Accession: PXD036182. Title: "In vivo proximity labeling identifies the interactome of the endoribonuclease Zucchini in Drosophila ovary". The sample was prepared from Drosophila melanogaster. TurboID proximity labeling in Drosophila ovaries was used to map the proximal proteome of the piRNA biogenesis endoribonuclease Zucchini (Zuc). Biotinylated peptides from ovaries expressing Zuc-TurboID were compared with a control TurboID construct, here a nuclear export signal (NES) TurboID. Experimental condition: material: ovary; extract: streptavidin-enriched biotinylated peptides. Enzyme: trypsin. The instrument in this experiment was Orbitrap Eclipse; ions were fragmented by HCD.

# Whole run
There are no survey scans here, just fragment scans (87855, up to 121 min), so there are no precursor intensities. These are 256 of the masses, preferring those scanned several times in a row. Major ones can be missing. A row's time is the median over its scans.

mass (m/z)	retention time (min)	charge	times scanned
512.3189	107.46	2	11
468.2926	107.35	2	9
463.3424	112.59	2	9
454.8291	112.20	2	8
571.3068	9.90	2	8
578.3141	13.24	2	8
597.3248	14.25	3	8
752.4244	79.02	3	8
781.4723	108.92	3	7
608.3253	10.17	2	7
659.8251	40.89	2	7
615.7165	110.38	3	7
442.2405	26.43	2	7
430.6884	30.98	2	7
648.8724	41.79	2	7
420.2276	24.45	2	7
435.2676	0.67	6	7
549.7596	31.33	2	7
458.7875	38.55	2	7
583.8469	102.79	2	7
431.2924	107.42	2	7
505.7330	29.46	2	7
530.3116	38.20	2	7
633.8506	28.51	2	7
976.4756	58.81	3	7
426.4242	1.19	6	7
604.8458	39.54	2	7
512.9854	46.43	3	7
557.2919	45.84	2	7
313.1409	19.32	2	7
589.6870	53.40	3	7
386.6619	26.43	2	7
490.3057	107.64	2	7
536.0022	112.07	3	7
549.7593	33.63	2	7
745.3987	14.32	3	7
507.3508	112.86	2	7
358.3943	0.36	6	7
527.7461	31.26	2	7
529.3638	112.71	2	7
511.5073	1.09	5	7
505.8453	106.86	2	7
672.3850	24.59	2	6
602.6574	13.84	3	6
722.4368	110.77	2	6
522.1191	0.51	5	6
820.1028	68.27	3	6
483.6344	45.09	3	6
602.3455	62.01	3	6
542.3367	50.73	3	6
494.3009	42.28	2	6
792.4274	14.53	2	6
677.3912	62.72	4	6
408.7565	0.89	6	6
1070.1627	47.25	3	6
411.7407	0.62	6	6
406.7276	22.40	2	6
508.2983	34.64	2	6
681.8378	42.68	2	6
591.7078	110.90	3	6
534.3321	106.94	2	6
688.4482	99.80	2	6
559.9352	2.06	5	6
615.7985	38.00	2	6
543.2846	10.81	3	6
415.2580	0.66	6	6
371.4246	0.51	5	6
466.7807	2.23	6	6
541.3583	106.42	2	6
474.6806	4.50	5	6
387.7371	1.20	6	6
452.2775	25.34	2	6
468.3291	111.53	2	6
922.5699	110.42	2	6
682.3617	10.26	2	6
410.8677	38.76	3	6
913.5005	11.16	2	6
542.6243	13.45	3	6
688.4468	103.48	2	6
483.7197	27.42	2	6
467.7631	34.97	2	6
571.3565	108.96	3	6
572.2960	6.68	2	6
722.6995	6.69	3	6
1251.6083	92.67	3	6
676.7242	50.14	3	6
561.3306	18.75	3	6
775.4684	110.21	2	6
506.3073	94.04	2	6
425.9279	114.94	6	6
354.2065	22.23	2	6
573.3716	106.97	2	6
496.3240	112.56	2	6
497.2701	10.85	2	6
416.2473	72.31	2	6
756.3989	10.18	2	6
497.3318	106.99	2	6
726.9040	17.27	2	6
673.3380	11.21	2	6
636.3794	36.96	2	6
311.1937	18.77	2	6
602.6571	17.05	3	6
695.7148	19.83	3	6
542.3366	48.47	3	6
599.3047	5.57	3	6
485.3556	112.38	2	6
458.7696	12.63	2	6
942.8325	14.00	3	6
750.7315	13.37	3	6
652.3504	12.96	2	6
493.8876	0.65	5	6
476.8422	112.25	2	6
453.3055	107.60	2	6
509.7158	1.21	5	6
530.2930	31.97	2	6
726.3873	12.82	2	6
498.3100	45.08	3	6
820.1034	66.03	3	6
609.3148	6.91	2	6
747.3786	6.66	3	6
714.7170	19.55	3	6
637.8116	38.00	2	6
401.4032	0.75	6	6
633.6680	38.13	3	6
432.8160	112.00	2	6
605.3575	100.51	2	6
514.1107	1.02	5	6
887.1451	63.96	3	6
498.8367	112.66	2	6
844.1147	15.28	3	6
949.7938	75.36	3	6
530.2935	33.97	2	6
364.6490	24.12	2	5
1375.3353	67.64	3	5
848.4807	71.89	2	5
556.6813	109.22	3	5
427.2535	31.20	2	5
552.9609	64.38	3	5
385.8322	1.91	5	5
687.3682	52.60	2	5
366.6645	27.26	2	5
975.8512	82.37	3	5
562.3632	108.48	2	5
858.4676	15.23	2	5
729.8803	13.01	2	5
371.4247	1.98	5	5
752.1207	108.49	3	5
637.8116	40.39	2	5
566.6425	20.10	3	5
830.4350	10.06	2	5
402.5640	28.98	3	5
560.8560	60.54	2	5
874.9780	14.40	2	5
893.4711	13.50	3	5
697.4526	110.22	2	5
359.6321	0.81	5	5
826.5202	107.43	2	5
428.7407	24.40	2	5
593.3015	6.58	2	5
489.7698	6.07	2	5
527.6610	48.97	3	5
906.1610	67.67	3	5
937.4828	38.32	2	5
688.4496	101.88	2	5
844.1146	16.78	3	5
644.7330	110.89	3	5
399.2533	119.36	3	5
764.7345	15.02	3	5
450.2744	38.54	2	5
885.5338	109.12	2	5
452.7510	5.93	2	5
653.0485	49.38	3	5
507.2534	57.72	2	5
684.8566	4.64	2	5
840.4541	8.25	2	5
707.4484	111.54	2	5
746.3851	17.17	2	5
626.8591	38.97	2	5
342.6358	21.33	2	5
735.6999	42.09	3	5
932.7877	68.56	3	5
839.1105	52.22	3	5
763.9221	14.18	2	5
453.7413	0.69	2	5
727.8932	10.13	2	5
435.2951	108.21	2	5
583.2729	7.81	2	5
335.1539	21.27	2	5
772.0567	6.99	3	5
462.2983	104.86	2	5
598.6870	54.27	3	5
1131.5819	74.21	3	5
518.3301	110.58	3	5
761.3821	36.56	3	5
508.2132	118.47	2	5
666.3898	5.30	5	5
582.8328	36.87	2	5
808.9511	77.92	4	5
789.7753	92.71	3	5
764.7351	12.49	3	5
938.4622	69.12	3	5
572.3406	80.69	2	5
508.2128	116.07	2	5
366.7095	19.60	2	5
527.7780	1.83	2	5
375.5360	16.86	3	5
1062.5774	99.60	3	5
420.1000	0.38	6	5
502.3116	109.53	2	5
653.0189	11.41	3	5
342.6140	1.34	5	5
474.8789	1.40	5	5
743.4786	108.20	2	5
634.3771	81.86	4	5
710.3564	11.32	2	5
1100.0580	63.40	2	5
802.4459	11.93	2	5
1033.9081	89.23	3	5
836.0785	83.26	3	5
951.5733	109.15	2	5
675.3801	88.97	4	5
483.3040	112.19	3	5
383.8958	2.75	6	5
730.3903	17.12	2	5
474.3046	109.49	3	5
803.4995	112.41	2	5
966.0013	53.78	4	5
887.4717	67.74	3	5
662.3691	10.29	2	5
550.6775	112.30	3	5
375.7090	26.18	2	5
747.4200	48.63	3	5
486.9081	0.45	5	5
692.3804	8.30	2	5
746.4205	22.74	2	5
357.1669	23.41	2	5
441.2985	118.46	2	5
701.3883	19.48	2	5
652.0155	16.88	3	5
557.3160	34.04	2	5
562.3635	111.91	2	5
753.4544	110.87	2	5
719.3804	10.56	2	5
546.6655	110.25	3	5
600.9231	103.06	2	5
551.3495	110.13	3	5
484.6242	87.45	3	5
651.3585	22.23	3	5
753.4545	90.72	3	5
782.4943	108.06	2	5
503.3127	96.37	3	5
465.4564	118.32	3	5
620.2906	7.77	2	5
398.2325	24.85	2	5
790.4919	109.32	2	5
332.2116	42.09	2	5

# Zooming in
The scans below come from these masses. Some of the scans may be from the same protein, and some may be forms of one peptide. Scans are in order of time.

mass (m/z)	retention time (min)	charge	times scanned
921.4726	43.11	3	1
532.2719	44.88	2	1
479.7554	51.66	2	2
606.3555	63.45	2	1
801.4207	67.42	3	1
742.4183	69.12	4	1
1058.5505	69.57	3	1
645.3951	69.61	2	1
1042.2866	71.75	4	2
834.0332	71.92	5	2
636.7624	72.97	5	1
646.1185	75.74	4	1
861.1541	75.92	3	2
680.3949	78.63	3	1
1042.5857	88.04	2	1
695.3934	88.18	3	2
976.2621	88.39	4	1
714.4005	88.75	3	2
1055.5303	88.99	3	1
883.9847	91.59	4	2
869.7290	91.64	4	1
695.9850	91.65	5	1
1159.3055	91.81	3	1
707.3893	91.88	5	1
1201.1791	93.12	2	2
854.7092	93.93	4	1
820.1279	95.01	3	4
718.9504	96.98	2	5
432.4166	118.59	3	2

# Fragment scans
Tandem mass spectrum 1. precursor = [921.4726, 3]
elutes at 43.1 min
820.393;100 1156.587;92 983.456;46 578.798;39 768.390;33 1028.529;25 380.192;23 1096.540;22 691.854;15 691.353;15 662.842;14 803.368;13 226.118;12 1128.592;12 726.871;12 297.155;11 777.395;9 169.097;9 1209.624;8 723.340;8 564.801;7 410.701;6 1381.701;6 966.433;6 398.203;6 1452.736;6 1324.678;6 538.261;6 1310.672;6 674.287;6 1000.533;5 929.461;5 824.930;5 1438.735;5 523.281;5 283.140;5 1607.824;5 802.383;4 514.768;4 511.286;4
Best hit: LQRQGAQAQQQSQQPKPPGSPDPYK [low, 50%]; alternatively something else [low, 50%]
Protein: Ring canal kelch protein (kel, Q04652), if the peptide is right
Fragment annotation: b12++ 662.842 | b13++ 726.871 | b18++ 1000.533 | y12 1310.672 | b12 1324.678 | parent++ 1381.701 | y13 1438.735 | b13 1452.736

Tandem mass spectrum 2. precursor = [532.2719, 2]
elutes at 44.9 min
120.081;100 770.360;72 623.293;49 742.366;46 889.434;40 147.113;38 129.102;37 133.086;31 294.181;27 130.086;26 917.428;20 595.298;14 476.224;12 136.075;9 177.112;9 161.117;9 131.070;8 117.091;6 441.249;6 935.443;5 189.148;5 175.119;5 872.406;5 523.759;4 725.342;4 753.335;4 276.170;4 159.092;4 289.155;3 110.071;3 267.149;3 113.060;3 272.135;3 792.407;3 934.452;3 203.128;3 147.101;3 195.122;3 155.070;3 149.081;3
Best hit: RDFGFFFK [high, 99%]
Protein: Dystroglycan 1 (Dg, A0A0C4DHF6)
Fragment annotation: imm. F 120.081 | y1-H2O 129.102 | y1-NH3 130.086 | y1 147.113 | b2 272.135 | y2-H2O 276.170 | y2 294.181 | y3 441.249 | b4 476.224 | parent-NH3++ 523.759 | a5 595.298 | b5 623.293 | a6 742.366 | b6-NH3 753.335 | b6 770.360 | y6 792.407 | a7 889.434 | b7 917.428

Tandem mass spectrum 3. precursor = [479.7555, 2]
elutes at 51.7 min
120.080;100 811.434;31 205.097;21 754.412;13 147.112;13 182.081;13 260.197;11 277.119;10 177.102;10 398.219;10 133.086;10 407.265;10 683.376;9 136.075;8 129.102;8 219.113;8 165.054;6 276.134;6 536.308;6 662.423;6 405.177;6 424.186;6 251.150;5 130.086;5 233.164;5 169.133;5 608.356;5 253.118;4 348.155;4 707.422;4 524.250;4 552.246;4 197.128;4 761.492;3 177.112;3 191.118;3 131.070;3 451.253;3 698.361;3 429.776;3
Best hit: FGAFEFLK [high, 99%]
Protein: Citrate transport protein (sea, Q7KSQ0)
Fragment annotation: imm. F 120.080 | y1-H2O 129.102 | y1-NH3 130.086 | y1 147.112 | a2 177.102 | int AF-CO 191.118 | b2 205.097 | int AF 219.113 | y2 260.197 | b3 276.134 | int FE 277.119 | int AFE 348.155 | int GAFE 405.177 | y3 407.265 | int FEF 424.186 | a5 524.250 | y4 536.308 | b5 552.246 | y5 683.376 | y6 754.412 | y7 811.434

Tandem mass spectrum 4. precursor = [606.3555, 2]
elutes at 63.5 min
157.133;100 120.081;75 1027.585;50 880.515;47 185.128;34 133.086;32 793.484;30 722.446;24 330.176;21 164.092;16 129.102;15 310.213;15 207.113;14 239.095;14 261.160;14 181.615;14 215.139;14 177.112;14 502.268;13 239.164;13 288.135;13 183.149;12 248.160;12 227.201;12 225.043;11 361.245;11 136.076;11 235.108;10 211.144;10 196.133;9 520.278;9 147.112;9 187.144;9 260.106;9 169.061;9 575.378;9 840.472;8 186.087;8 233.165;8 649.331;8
Best hit: AIFSAFTLITK [high, 99%]
Protein: Mushroom-body expressed, isoform K (mub, M9NEH9)
Fragment annotation: imm. F 120.081 | y1-H2O 129.102 | y1 147.112 | a2 157.133 | b2 185.128 | int TL-CO 187.144 | int FS-CO 207.113 | int TL 215.139 | int IF-CO 233.165 | int FS 235.108 | y2 248.160 | int IF 261.160 | y3 361.245 | y5 575.378 | y6 722.446 | y7 793.484 | y8 880.515 | y9 1027.585

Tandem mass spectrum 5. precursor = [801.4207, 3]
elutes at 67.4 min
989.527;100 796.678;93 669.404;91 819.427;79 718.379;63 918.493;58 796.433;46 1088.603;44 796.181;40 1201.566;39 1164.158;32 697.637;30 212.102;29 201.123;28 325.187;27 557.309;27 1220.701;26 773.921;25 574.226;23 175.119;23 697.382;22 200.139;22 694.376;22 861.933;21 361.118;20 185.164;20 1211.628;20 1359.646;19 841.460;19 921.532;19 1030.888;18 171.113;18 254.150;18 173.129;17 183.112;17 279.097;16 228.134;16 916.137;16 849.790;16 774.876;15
Best hit: LLC(cam)GLGAGVC(cam)EAIVAVTPMETIK [fairly high, 90%]
Protein: Citrate transport protein (sea, Q7KSQ0)
Fragment annotation: int GLG 228.134 | int C(cam)EA 361.118 | b5 557.309 | y6 718.379 | y7 819.427 | b9 841.460 | y8 918.493 | y9 989.527 | y10 1088.603 | b12 1201.566

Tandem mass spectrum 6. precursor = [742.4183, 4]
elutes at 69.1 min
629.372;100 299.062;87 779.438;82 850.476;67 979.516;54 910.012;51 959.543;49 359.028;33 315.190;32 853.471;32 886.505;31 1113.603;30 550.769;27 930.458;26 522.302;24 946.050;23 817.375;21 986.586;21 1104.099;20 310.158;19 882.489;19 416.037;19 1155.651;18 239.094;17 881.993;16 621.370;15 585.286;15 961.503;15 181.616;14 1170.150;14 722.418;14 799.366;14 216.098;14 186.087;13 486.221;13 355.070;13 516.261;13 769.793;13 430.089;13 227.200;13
Best hit: TVGERGFLGLYRGLSVLVYGSIPKSAAR [low, 60%]; alternatively something else [low, 40%]
Protein: Citrate transport protein (sea, Q7KSQ0), if the peptide is right
Fragment annotation: y6++ 315.190 | y6 629.372 | b16++ 853.471 | y9 886.505 | b17++ 910.012 | b18++ 959.543 | b21-H2O++ 1104.099

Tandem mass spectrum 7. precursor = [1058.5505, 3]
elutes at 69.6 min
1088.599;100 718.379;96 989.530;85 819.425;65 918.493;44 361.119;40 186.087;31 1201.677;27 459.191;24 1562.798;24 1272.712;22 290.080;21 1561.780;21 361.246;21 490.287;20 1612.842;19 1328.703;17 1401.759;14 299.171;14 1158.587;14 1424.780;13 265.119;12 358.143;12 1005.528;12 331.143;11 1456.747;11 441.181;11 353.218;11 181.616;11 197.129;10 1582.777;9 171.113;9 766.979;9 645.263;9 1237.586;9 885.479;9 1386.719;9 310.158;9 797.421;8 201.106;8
Relative to scan 5, this peptide measures about 771.39 Da heavier. The peaks in common include scan 5's y6, y7, y8, y9 and y10. Moved by the same mass: scan 5's b5 to 1328.703 (b13 here), b9 to 1612.842 (b17 here).
Best hit: GQLSNSGKLLC(cam)GLGAGVC(cam)EAIVAVTPMETIK [high, 99%]
Protein: Citrate transport protein (sea, Q7KSQ0)
Fragment annotation: int GL 171.113 | b2 186.087 | int C(cam)E 290.080 | b3 299.171 | int LC(cam)G 331.143 | int PME 358.143 | int C(cam)EA 361.119 | y3 361.246 | int TPME 459.191 | y4 490.287 | y6 718.379 | y7 819.425 | b9 885.479 | y8 918.493 | y9 989.530 | y10 1088.599 | b11 1158.587 | y11 1201.677 | y12 1272.712 | b13 1328.703 | y13 1401.759 | b15 1456.747 | y14 1561.780 | b17 1612.842

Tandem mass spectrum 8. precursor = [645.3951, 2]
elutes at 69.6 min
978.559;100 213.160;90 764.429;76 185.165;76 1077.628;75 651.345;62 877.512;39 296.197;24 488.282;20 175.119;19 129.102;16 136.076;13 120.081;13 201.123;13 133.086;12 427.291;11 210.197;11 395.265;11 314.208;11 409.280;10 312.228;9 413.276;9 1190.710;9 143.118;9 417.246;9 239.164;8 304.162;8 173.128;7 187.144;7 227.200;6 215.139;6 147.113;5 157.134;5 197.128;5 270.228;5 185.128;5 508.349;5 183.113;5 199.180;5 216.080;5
Best hit: VLVTLLYALER [high, 99%]
Protein: FI23938p1 (CG9149-RA, T1W0I3)
Fragment annotation: imm. Y 136.076 | int AL-CO 157.134 | int VT-CO 173.128 | y1 175.119 | int VT-H2O 183.113 | int AL 185.128 | a2 185.165 | int TL-CO 187.144 | int TL-H2O 197.128 | int VT 201.123 | b2 213.160 | int TL 215.139 | int LVT-H2O 296.197 | y2 304.162 | b3 312.228 | int LVT 314.208 | b4-H2O 395.265 | b4 413.276 | y3 417.246 | int LVTL 427.291 | y4 488.282 | b5-H2O 508.349 | y5 651.345 | y6 764.429 | y7 877.512 | y8 978.559 | y9 1077.628 | y10 1190.710

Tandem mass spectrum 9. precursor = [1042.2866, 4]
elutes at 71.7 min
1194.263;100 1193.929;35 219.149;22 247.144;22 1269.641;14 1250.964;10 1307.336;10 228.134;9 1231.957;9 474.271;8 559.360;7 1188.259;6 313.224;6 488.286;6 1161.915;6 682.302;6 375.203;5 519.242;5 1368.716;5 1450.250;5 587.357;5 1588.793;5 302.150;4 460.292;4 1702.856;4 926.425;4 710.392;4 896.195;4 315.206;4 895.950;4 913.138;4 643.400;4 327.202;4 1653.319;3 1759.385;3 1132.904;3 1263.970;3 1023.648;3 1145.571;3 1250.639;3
Best hit: VFLGGLPSNVTETDLRTFFNRYGKVTEVVIMYDQEK [fairly high, 90%]
Protein: Heterogeneous nuclear ribonucleoprotein 27C (Hrb27C, P48809)
Fragment annotation: a2 219.149 | int LGG 228.134 | b2 247.144 | int FLGG 375.203 | b5 474.271 | y4 519.242 | a6 559.360 | b6 587.357 | y5 682.302 | y7 926.425 | y30+++ 1193.929 | y30+++ 13C 1194.263 | y32+++ 1250.639 | y32+++ 13C 1250.964 | y33+++ 1269.641 | y34+++ 1307.336 | y22++ 1368.716

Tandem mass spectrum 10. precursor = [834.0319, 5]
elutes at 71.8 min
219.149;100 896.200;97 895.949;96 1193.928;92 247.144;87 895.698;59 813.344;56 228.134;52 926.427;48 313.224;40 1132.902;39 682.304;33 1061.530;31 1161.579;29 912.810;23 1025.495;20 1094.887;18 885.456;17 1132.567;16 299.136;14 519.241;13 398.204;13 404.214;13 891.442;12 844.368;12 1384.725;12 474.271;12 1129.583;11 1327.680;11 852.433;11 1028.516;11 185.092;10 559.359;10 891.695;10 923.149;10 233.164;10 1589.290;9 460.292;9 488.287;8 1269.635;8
Same neutral mass as scan 9, at another charge and at about the same time. Recurring here: scan 9's b2, b5, y4, y5, y7, y30+++ and y33+++.
Best hit: VFLGGLPSNVTETDLRTFFNRYGKVTEVVIMYDQEK [fairly high, 90%]
Protein: Heterogeneous nuclear ribonucleoprotein 27C (Hrb27C, P48809)
Fragment annotation: int PS 185.092 | a2 219.149 | int LGG 228.134 | b2 247.144 | int PSN 299.136 | int PSNV 398.204 | y3 404.214 | b5 474.271 | y4 519.241 | y5 682.304 | y6 813.344 | y22+++ 912.810 | y7 926.427 | y8 1025.495 | y26+++ 1061.530 | y28+++ 1132.567 | y28+++ 13C 1132.902 | y29+++ 1161.579 | y30+++ 1193.928 | y33+++ 1269.635

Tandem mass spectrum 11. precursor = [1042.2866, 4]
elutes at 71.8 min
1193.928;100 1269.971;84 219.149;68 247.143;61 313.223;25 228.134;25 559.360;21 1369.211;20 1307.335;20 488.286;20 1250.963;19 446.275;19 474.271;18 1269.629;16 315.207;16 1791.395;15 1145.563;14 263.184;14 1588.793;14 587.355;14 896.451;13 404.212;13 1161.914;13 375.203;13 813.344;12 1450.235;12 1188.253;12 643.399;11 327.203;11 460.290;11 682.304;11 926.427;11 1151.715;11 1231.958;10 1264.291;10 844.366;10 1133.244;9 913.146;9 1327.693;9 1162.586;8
The same precursor as scan 9 and at about the same time. Recurring here: scan 9's b2, b5, b6, y5, y7, y30+++, y33+++ and y34+++.
Best hit: VFLGGLPSNVTETDLRTFFNRYGKVTEVVIMYDQEK [low, 60%]; alternatively something else [low, 40%]
Protein: Heterogeneous nuclear ribonucleoprotein 27C (Hrb27C, P48809), if the peptide is right
Fragment annotation: a2 219.149 | int LGG 228.134 | b2 247.143 | int FLGG 375.203 | y3 404.212 | a5 446.275 | b5 474.271 | a6 559.360 | b6 587.355 | y5 682.304 | y6 813.344 | y7 926.427 | y30+++ 1193.928 | y33+++ 1269.629 | y34+++ 1307.335

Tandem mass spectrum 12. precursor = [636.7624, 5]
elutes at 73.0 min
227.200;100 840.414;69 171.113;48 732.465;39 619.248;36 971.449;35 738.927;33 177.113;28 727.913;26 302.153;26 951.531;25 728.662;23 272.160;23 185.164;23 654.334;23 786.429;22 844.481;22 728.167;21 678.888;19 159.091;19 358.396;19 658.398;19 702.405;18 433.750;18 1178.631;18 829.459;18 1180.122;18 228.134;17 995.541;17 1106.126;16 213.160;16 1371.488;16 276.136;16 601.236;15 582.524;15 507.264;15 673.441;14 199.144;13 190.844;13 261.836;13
Best hit: GLTPTILKQGSNQAIRFFVLESLKDLYK [low, 60%]; alternatively something else [low, 40%]
Protein: Citrate transport protein (sea, Q7KSQ0), if the peptide is right
Fragment annotation: b2 171.113 | b3 272.160 | y7++ 433.750 | y13++ 829.459 | y8 995.541 | y20++ 1178.631

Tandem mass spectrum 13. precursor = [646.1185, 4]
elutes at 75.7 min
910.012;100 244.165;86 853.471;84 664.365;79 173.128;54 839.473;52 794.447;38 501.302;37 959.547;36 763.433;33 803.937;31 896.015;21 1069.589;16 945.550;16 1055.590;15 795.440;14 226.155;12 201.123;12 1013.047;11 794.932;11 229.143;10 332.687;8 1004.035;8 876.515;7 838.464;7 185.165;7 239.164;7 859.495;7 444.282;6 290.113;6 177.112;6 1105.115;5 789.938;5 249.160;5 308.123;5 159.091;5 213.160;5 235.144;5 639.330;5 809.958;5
Best hit: TVGERGFLGLYRGLSVLVYGSIPK [fairly high, 90%]
Protein: Citrate transport protein (sea, Q7KSQ0)
Fragment annotation: a2 173.128 | int VL-CO 185.165 | b2 201.123 | int VL 213.160 | y2-H2O 226.155 | y2 244.165 | int YGS-H2O 290.113 | int YGS 308.123 | y6++ 332.687 | y4 444.282 | y5 501.302 | y6 664.365 | y7 763.433 | y22+++ 794.447 | b15-H2O++ 794.932 | b15-H2O++ 13C 795.440 | b15++ 803.937 | b16++ 853.471 | y8-NH3 859.495 | y8 876.515 | b17++ 910.012 | b18++ 959.547 | b20++ 1069.589

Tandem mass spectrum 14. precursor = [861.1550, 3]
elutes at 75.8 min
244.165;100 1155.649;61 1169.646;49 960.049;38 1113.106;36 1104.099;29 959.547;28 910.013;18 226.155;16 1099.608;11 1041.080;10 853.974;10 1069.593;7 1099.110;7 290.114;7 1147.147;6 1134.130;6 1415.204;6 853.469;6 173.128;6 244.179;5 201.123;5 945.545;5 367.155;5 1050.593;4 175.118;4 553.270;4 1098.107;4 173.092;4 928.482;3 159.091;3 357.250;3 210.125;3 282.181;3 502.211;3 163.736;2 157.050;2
Same neutral mass as scan 13, in a different charge state and at about the same time. Shared peaks include that scan's b2, b16++, b17++, b18++, b20++ and y2.
Best hit: TVGERGFLGLYRGLSVLVYGSIPK [fairly high, 90%]
Protein: Citrate transport protein (sea, Q7KSQ0)
Fragment annotation: a2 173.128 | b2 201.123 | y2-H2O 226.155 | y2 244.165 | y3 357.250 | b16++ 853.469 | b16++ 13C 853.974 | b17++ 910.013 | b18++ 959.547 | b18++ 13C 960.049 | b19++ 1041.080 | b20++ 1069.593 | b21-H2O++ 1104.099 | b21++ 1113.106 | b22++ 1169.646

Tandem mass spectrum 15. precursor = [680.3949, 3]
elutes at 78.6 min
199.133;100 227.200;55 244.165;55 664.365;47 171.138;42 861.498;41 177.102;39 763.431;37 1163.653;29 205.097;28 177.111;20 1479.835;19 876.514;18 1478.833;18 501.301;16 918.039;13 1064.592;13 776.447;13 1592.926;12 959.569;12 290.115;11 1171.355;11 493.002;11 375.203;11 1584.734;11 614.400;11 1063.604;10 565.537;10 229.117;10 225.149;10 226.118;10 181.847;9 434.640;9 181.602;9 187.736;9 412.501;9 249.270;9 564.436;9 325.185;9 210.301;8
Compared with scan 13, the neutral mass is about 542.28 Da lighter. Recurring here: that scan's y2, y5, y6, y7 and y8.
Best hit: GFLGLYRGLSVLVYGSIPK [high, 99%]
Protein: Citrate transport protein (sea, Q7KSQ0)
Fragment annotation: a2 177.102 | b2 205.097 | y2 244.165 | b4 375.203 | y5 501.301 | y6 664.365 | y7 763.431 | y14++ 776.447 | y16++ 861.498 | y8 876.514 | y17++ 918.039 | b10 1064.592 | b11 1163.653

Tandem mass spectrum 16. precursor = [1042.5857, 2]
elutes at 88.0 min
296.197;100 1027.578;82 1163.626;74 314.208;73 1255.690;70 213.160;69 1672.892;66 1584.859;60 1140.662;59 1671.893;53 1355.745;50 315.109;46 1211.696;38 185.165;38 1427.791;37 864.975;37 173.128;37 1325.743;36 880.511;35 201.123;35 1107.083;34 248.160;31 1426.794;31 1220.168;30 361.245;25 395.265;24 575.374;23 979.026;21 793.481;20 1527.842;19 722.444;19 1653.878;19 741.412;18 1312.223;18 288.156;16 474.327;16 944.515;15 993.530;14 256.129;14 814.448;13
Compared with scan 4, the neutral mass is about 872.46 Da heavier. The peaks in common include that scan's y2, y3, y5, y6, y7, y8 and y9.
Best hit: IVTVSGTTNAIFSAFTLITK [high, 99%]
Protein: Mushroom-body expressed, isoform K (mub, M9NEH9)
Fragment annotation: int VT-CO 173.128 | a2 185.165 | int VT 201.123 | b2 213.160 | y2 248.160 | int TVS 288.156 | b3-H2O 296.197 | b3 314.208 | y3 361.245 | b4-H2O 395.265 | y4 474.327 | y5 575.374 | y6 722.444 | b8-H2O 741.412 | y7 793.481 | y8 880.511 | y9 1027.578 | y10 1140.662 | y11 1211.696 | y12 1325.743 | y13 1426.794 | y13 13C 1427.791 | y14 1527.842 | y15 1584.859 | y16-H2O 1653.878 | y16 1671.893 | y16 13C 1672.892

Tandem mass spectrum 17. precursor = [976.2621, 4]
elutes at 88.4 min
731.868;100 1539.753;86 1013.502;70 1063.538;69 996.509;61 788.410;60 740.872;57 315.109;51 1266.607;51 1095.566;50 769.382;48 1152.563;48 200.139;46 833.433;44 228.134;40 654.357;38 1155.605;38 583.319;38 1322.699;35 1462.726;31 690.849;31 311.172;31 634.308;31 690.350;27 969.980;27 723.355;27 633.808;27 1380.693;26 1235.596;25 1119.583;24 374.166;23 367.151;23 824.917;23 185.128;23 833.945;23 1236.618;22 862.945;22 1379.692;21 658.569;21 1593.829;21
Best hit: NLTVYREFENLTLALVSSQAIGC(cam)NIVNIDAHDLAK [fairly high, 90%]
Protein: SD23213p (Fim-RD, D0IQI3)
Fragment annotation: int LA 185.128 | a2 200.139 | b2 228.134 | b3-H2O 311.172 | int SSQA 374.166 | y5 583.319 | b10++ 633.808 | b10++ 13C 634.308 | y6 654.357 | b11++ 690.350 | b11++ 13C 690.849 | b12-H2O++ 731.868 | b12++ 740.872 | y7 769.382 | b13-H2O++ 788.410 | y18++ 969.980 | y9 996.509 | y19++ 1013.502 | y21++ 1119.583 | b9 1152.563 | b10 1266.607 | y12 1322.699 | b11 1379.692 | b11 13C 1380.693 | b12-H2O 1462.726 | y14 1539.753 | b13 1593.829

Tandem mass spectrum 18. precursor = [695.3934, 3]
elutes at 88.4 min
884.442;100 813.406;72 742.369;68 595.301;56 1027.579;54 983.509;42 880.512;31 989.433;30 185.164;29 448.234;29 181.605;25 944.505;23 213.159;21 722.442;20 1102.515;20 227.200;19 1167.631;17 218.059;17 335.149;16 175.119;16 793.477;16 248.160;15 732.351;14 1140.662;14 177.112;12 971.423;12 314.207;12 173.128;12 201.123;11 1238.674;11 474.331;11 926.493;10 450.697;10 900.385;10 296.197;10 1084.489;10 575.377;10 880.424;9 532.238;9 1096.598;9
The same neutral mass as scan 16, at another charge and at about the same time. The peaks in common include scan 16's y2, y4, y5, y6, y7, y8, y9 and y10.
Best hit: IVTVSGTTNAIFSAFTLITK [high, 99%]
Protein: Mushroom-body expressed, isoform K (mub, M9NEH9)
Fragment annotation: a2 185.164 | b2 213.159 | y2 248.160 | b3-H2O 296.197 | b3 314.207 | y4 474.331 | y5 575.377 | y6 722.442 | y7 793.477 | y8 880.512 | b10-H2O 926.493 | b10 944.505 | y9 1027.579 | y10 1140.662
Probable co-eluting peptide: GC(cam)TEVAQTAALVAAFFIC(cam)R [z=3] - y1 175.119 | b2 218.059 | y2 335.149 | y3 448.234 | y4 595.301 | y5 742.369 | y6 813.406 | y7 884.442 | y8 983.509 | b10 989.433 | y9 1096.598 | b11 1102.515 | y10 1167.631 | y11 1238.674

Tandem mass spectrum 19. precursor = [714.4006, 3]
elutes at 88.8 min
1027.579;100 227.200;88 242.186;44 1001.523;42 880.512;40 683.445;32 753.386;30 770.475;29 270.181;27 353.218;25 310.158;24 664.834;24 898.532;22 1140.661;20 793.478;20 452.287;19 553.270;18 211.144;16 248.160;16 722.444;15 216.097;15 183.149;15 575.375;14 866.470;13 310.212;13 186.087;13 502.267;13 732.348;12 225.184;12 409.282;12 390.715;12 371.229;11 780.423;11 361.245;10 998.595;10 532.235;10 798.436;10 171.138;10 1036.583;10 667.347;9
Against scan 18, this peptide measures about 57.02 Da heavier. Recurring here: scan 18's y2, y5, y6, y7, y8, y9 and y10. Moved by the same mass: that scan's b2 to 270.181, b3 to 371.229, b10 to 1001.523.
Best hit: (cam)-IVTVSGTTNAIFSAFTLITK [medium, 70%]; alternatively something else [very low, 30%]
Protein: Mushroom-body expressed, isoform K (mub, M9NEH9), if the peptide is right
Fragment annotation: int NA 186.087 | int TN 216.097 | a2 242.186 | y2 248.160 | b2 270.181 | b3-H2O 353.218 | y3 361.245 | b3 371.229 | b4-H2O 452.287 | y5 575.375 | y6 722.444 | y7 793.478 | b8-H2O 798.436 | y8 880.512 | b10 1001.523 | y9 1027.579 | y10 1140.661

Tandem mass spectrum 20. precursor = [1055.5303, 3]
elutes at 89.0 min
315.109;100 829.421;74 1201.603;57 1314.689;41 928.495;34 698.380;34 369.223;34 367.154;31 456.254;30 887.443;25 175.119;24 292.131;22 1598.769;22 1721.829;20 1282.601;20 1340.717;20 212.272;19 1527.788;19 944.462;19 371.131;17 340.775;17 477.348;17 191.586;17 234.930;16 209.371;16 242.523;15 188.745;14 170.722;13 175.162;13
Best hit: AVTLSGSAEQITQC(cam)IYQIC(cam)LVMLESPPR [fairly high, 90%]
Protein: Mushroom-body expressed, isoform K (mub, M9NEH9)
Fragment annotation: y1 175.119 | y3 369.223 | y4 456.254 | y6 698.380 | y7 829.421 | y8 928.495 | b10 944.462 | y10 1201.603 | y11 1314.689

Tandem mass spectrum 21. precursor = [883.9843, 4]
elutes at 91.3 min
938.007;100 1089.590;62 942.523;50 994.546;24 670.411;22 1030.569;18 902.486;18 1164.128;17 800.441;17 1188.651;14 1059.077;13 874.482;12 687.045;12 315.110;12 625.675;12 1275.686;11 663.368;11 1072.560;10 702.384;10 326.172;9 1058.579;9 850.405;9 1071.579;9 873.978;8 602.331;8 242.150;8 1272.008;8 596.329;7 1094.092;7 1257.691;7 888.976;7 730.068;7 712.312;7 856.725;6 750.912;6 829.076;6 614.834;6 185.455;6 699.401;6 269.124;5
Best hit: GDDHTKPVPK(cam)LVVGVFGAIAGAASVFGNTPLDVVK [very low, 25%]; alternatively something else [medium, 75%]
Protein: Citrate transport protein (sea, Q7KSQ0), if the peptide is right
Fragment annotation: int GAI 242.150 | int PLD 326.172 | b18+++ 625.675 | b19+++ 663.368 | y6 670.411 | b20+++ 687.045 | b14++ 750.912 | b15++ 800.441 | b8 850.405 | b16++ 873.978 | b16++ 13C 874.482 | b17++ 902.486 | b18++ 938.007 | y9 942.523 | b19++ 994.546 | b21++ 1058.579 | b21++ 13C 1059.077 | y10-H2O 1071.579 | y10-NH3 1072.560 | y10 1089.590 | b22++ 1094.092 | b24-H2O++ 1164.128 | y11 1188.651 | y12-H2O 1257.691 | y12 1275.686

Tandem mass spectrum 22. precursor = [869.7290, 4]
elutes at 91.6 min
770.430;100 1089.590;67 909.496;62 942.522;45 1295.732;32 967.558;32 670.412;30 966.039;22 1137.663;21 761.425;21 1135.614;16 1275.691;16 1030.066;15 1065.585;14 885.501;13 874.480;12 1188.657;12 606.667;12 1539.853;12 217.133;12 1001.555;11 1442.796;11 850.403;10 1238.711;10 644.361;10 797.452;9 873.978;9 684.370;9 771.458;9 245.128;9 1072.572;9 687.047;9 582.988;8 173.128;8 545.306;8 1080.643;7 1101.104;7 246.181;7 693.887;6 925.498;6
Best hit: GDDHTKPVPKLVVGVFGAIAGAASVFGNTPLDVVK [high, 99%]
Protein: Citrate transport protein (sea, Q7KSQ0)
Fragment annotation: y3++ 173.128 | y2 246.181 | b17+++ 582.988 | b18+++ 606.667 | b12++ 644.361 | y6 670.412 | b21+++ 687.047 | b13++ 693.887 | y7 771.458 | b8 850.403 | b17++ 873.978 | b17++ 13C 874.480 | y8 885.501 | b18++ 909.496 | y9-NH3 925.498 | y9 942.522 | b19++ 966.039 | b20++ 1001.555 | b21++ 1030.066 | b22++ 1065.585 | y10-NH3 1072.572 | y10 1089.590 | b23++ 1101.104 | b24-H2O++ 1135.614 | y12 1275.691
Probable co-eluting peptide: SLPFGTGLGLLAYFGVK [z=2] - y6 684.370 | y7 797.452 | y9 967.558 | y10 1080.643 | y11 1137.663 | y12 1238.711 | y13 1295.732 | y14 1442.796 | y15 1539.853

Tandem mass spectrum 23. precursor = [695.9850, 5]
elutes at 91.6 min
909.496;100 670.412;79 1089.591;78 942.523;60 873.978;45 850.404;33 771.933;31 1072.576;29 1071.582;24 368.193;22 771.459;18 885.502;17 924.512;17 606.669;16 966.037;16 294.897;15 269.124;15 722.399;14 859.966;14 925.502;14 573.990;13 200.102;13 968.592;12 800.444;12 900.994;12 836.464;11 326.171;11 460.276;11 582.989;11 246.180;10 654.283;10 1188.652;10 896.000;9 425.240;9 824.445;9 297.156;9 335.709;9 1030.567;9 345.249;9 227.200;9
Same neutral mass as scan 22, in a different charge state and at about the same time. Shared peaks include that scan's b18+++, b19++, y2, y6, y7, y8, y9 and y10.
Best hit: GDDHTKPVPKLVVGVFGAIAGAASVFGNTPLDVVK [fairly high, 90%]
Protein: Citrate transport protein (sea, Q7KSQ0)
Fragment annotation: int AGA 200.102 | y2 246.180 | int PLD 326.171 | y6++ 335.709 | y3 345.249 | int PLDV 425.240 | y4 460.276 | b17+++ 582.989 | b18+++ 606.669 | b6 654.283 | y6 670.412 | b14++ 722.399 | y7 771.459 | b15++ 771.933 | b16-H2O++ 836.464 | b8 850.404 | b17++ 873.978 | y8 885.502 | b18++ 909.496 | y9-H2O 924.512 | y9-NH3 925.502 | y9 942.523 | b19++ 966.037 | y10-H2O 1071.582 | y10 1089.591

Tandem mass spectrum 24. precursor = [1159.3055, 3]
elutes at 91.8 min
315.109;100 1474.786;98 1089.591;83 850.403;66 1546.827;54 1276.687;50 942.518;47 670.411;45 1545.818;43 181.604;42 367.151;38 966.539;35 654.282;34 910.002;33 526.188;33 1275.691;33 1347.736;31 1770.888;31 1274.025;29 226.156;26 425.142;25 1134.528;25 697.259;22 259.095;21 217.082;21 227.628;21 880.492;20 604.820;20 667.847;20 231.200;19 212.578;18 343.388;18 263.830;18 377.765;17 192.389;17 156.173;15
Same neutral mass as scan 23, at another charge and at about the same time. Shared peaks include that scan's b6, b8, y6, y9 and y10.
Best hit: GDDHTKPVPKLVVGVFGAIAGAASVFGNTPLDVVK [fairly high, 90%]
Protein: Citrate transport protein (sea, Q7KSQ0)
Fragment annotation: b4 425.142 | b5 526.188 | b6 654.282 | y6 670.411 | b8 850.403 | y9 942.518 | y10 1089.591 | y12 1275.691 | y12 13C 1276.687 | y15 1474.786 | y16 1545.818 | y16 13C 1546.827

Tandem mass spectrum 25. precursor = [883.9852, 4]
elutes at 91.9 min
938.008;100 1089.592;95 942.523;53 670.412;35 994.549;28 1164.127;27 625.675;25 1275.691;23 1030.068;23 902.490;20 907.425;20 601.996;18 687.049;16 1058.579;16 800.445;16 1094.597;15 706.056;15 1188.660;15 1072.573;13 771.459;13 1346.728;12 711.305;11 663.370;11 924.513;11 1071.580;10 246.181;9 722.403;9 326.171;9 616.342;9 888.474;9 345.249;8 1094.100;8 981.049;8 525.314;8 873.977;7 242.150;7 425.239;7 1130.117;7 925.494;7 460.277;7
Best hit: GDDH(cam)TKPVPKLVVGVFGAIAGAASVFGNTPLDVVK [very low, 30%]; alternatively GDDHTK(cam)PVPKLVVGVFGAIAGAASVFGNTPLDVVK [very low, 20%]; alternatively (cam)-GDDHTKPVPKLVVGVFGAIAGAASVFGNTPLDVVK [very low, 10%]; alternatively something else [low, 40%]
The site of the modification is ambiguous.
Protein: Citrate transport protein (sea, Q7KSQ0), if the peptide is right
Fragment annotation, taking the likeliest candidate: int GAI 242.150 | y2 246.181 | int PLD 326.171 | y3 345.249 | int PLDV 425.239 | y4 460.277 | b17+++ 601.996 | b18+++ 625.675 | b19+++ 663.370 | y6 670.412 | b20+++ 687.049 | b21+++ 706.056 | b6 711.305 | b13++ 722.403 | y7 771.459 | b15++ 800.445 | b16++ 873.977 | b17++ 902.490 | b8 907.425 | y9-H2O 924.513 | y9-NH3 925.494 | b18++ 938.008 | y9 942.523 | b19++ 994.549 | b20++ 1030.068 | b21++ 1058.579 | y10-H2O 1071.580 | y10-NH3 1072.573 | y10 1089.592 | b22++ 1094.100 | b22++ 13C 1094.597 | b24-H2O++ 1164.127 | y11 1188.660 | y12 1275.691 | y13 1346.728

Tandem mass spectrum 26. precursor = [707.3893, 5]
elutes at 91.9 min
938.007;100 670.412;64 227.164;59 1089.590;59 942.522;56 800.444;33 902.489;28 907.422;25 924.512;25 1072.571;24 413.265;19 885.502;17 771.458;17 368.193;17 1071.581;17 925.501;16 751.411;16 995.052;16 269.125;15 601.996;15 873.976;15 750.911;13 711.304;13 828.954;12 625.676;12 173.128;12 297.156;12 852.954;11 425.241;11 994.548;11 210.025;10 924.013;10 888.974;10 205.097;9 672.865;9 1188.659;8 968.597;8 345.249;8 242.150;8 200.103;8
Best hit: GDDH(cam)TKPVPKLVVGVFGAIAGAASVFGNTPLDVVK [very low, 15%]; alternatively (cam)-GDDHTKPVPKLVVGVFGAIAGAASVFGNTPLDVVK [very low, 10%]; alternatively GDDHTK(cam)PVPKLVVGVFGAIAGAASVFGNTPLDVVK [very low, 10%]; alternatively something else [medium, 65%]
The site of the modification is ambiguous.
Protein: Citrate transport protein (sea, Q7KSQ0), if the peptide is right
Fragment annotation, taking the likeliest candidate: y3++ 173.128 | int AGA 200.103 | int FG 205.097 | int GAI 242.150 | y3 345.249 | int PLDV 425.241 | b17+++ 601.996 | b18+++ 625.676 | y6 670.412 | b12++ 672.865 | b6 711.304 | b14++ 750.911 | b14++ 13C 751.411 | y7 771.458 | b15++ 800.444 | b16++ 873.976 | y8 885.502 | b17++ 902.489 | b8 907.422 | y9-H2O 924.512 | y9-NH3 925.501 | b18++ 938.007 | y9 942.522 | b19++ 994.548 | b19++ 13C 995.052 | y10-H2O 1071.581 | y10-NH3 1072.571 | y10 1089.590 | y11 1188.659

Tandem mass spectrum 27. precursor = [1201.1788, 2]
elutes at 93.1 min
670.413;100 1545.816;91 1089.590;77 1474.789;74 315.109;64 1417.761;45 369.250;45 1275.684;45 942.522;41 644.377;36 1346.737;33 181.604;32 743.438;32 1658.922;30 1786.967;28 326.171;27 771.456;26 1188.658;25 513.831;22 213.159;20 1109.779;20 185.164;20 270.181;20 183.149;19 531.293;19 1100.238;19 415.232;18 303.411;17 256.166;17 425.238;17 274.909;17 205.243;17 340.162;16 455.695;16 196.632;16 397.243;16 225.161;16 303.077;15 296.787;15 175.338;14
Against scan 22, this peptide measures about 1074.54 Da lighter. Recurring here: scan 22's y6, y7, y9, y10 and y12.
Best hit: LVVGVFGAIAGAASVFGNTPLDVVK [high, 98%]
Protein: Citrate transport protein (sea, Q7KSQ0)
Fragment annotation: a2 185.164 | b2 213.159 | int VVG 256.166 | int PLD 326.171 | b4 369.250 | int PLDV 425.238 | y6 670.413 | b8 743.438 | y7 771.456 | y9 942.522 | y10 1089.590 | y11 1188.658 | y12 1275.684 | y13 1346.737 | y14 1417.761 | y15 1474.789 | y16 1545.816 | y17 1658.922 | y19 1786.967

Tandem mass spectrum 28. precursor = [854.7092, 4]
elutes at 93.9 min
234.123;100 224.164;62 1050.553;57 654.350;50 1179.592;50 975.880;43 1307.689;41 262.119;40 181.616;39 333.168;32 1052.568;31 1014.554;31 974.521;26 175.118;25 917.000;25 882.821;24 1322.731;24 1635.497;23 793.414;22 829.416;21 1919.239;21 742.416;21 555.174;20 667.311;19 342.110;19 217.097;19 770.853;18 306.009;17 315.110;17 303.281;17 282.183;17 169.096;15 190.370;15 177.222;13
Best hit: NFNDPAIADGKIVIDLIDAIKEGSINYELVR [fairly high, 90%]
Protein: SD23213p (Fim-RD, D0IQI3)
Fragment annotation: int PA 169.096 | y1 175.118 | a2 234.123 | b2 262.119 | int PAI 282.183 | y11++ 654.350 | y6 793.414 | y16++ 917.000 | y17++ 974.521 | y27+++ 975.880 | y9 1050.553 | y10 1179.592 | y11 1307.689 | y24++ 1322.731

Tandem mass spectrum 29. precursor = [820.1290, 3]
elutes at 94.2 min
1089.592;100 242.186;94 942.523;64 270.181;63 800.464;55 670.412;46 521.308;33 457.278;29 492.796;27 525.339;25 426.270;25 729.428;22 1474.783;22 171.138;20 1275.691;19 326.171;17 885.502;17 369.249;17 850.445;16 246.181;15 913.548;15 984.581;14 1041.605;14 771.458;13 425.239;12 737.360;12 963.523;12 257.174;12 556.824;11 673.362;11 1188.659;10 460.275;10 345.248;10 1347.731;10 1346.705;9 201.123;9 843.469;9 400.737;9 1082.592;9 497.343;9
Relative to scan 27, this peptide measures about 57.02 Da heavier. Shared peaks include scan 27's y6, y7, y9, y10, y11, y12 and y15. Moved by the same mass: scan 27's b2 to 270.181, b4 to 426.270, b8 to 800.464.
Best hit: (cam)-LVVGVFGAIAGAASVFGNTPLDVVK [medium, 70%]; alternatively something else [very low, 30%]
Protein: Citrate transport protein (sea, Q7KSQ0), if the peptide is right
Fragment annotation: a2 242.186 | y2 246.181 | b2 270.181 | int PLD 326.171 | y3 345.248 | b3 369.249 | int PLDV 425.239 | b4 426.270 | y4 460.275 | a5 497.343 | b5 525.339 | y6 670.412 | b7 729.428 | y7 771.458 | b8 800.464 | y8 885.502 | b9 913.548 | y9 942.523 | b10 984.581 | b11 1041.605 | y10 1089.592 | y11 1188.659 | y12 1275.691 | y15 1474.783

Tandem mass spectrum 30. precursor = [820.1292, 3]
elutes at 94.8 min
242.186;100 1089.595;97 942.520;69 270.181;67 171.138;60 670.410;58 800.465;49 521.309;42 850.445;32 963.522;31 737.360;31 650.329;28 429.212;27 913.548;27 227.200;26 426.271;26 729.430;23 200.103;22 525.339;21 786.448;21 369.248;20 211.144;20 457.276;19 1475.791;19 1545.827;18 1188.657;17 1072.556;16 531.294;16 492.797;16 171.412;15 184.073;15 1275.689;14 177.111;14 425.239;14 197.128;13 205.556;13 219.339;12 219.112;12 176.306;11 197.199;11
Compared with scan 27, this peptide measures about 57.02 Da heavier. Shared peaks include scan 27's y6, y9, y10, y11, y12 and y16. Shifted by that mass: scan 27's b2 to 270.181, b4 to 426.271, b8 to 800.465.
Best hit: (cam)-LVVGVFGAIAGAASVFGNTPLDVVK [medium, 65%]; alternatively something else [very low, 35%]
Protein: Citrate transport protein (sea, Q7KSQ0), if the peptide is right
Fragment annotation: int AGA 200.103 | int PL 211.144 | a2 242.186 | b2 270.181 | b3 369.248 | int PLDV 425.239 | b4 426.271 | b5 525.339 | y6 670.410 | b7 729.430 | b8 800.465 | b9 913.548 | y9 942.520 | y10-NH3 1072.556 | y10 1089.595 | y11 1188.657 | y12 1275.689 | y16 1545.827

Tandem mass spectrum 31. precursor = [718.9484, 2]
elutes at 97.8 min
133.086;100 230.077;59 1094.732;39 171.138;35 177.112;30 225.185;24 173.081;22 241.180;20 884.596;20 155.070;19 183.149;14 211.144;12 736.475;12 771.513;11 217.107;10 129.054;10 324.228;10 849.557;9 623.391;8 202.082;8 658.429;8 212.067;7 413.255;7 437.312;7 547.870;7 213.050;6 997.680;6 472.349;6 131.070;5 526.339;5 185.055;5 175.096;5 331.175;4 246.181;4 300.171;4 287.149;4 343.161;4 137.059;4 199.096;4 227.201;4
Best hit: DNLPIIIWLIVK [high, 99%]
Protein: Dolichol-phosphate mannosyltransferase subunit 1 (Dpm1, Q9VIU7)
Fragment annotation: a2 202.082 | b2-H2O 212.067 | b2-NH3 213.050 | b2 230.077 | y2 246.181 | int LPI 324.228 | b3 343.161 | int IIW 413.255 | int LPII 437.312 | y4 472.349 | int IIIW 526.339 | y9++ 547.870 | int PIIIW 623.391 | y5 658.429 | int PIIIWL 736.475 | y6 771.513 | y7 884.596 | y8 997.680 | y9 1094.732

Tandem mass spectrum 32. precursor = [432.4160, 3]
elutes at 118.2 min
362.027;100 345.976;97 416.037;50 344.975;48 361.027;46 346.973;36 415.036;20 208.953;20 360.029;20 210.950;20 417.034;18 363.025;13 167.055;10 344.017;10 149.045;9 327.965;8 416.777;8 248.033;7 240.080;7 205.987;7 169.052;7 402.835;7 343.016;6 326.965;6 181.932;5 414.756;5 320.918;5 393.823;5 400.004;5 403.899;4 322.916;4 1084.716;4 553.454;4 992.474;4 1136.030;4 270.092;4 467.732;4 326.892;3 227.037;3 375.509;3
Best hit: no confident match

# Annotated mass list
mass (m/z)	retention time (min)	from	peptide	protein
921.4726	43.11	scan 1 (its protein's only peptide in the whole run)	LQRQGAQAQQQSQQPKPPGSPDPYK (uncertain)	kel, if the peptide is right (rests on one peptide)
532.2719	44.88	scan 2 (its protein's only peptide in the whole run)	RDFGFFFK	Dystroglycan 1 (A0A0C4DHF6) (rests on one peptide)
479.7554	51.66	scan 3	FGAFEFLK	sea
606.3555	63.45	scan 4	AIFSAFTLITK	mub
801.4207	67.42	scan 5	LLC(cam)GLGAGVC(cam)EAIVAVTPMETIK	sea
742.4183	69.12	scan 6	TVGERGFLGLYRGLSVLVYGSIPKSAAR (uncertain)	sea, if the peptide is right
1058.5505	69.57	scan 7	GQLSNSGKLLC(cam)GLGAGVC(cam)EAIVAVTPMETIK	sea
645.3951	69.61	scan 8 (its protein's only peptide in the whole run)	VLVTLLYALER	FI23938p1 (T1W0I3) (rests on one peptide)
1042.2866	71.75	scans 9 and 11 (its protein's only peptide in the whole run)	VFLGGLPSNVTETDLRTFFNRYGKVTEVVIMYDQEK	Hrb27C (rests on one peptide)
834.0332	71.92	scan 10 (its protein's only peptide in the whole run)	VFLGGLPSNVTETDLRTFFNRYGKVTEVVIMYDQEK	Hrb27C (rests on one peptide)
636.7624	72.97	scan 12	GLTPTILKQGSNQAIRFFVLESLKDLYK (uncertain)	sea, if the peptide is right
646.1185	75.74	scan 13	TVGERGFLGLYRGLSVLVYGSIPK	sea
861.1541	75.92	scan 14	TVGERGFLGLYRGLSVLVYGSIPK	sea
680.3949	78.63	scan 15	GFLGLYRGLSVLVYGSIPK	sea
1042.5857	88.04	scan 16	IVTVSGTTNAIFSAFTLITK	mub
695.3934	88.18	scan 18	IVTVSGTTNAIFSAFTLITK	mub
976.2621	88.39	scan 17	NLTVYREFENLTLALVSSQAIGC(cam)NIVNIDAHDLAK	Fim-RD
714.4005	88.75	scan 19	(cam)-IVTVSGTTNAIFSAFTLITK (uncertain)	mub, if the peptide is right
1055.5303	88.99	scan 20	AVTLSGSAEQITQC(cam)IYQIC(cam)LVMLESPPR	mub
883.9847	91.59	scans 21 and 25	GDDH(cam)TKPVPKLVVGVFGAIAGAASVFGNTPLDVVK (only a guess)	sea, if the peptide is right
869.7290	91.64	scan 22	GDDHTKPVPKLVVGVFGAIAGAASVFGNTPLDVVK	sea
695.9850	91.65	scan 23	GDDHTKPVPKLVVGVFGAIAGAASVFGNTPLDVVK	sea
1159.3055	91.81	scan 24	GDDHTKPVPKLVVGVFGAIAGAASVFGNTPLDVVK	sea
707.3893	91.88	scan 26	GDDH(cam)TKPVPKLVVGVFGAIAGAASVFGNTPLDVVK (only a guess)	sea, if the peptide is right
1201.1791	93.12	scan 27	LVVGVFGAIAGAASVFGNTPLDVVK	sea
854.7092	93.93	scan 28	NFNDPAIADGKIVIDLIDAIKEGSINYELVR	Fim-RD
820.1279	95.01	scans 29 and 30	(cam)-LVVGVFGAIAGAASVFGNTPLDVVK (uncertain)	sea, if the peptide is right
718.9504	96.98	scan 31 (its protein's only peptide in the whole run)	DNLPIIIWLIVK	Dpm1 (rests on one peptide)
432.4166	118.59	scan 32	unknown	-

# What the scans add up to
- Scans 3, 5, 7, 13, 14, 15, 22, 23, 24 and 27: 7 peptides of Citrate transport protein (sea, Q7KSQ0). These scans cover residues 82-105, 110-117, 125-155 and 219-253 of its 317 residues. Scans 6, 12, 21, 25, 26, 29 and 30 may belong here too.
- Scans 4, 16, 18 and 20: 3 peptides of Mushroom-body expressed, isoform K (mub, M9NEH9). These scans cover residues 68-87 and 154-181 of its 573 residues. Scan 19 may belong here too.
- Scans 17 and 28: 2 peptides of SD23213p (Fim-RD, D0IQI3). These scans cover residues 190-224 and 538-568 of its 641 residues.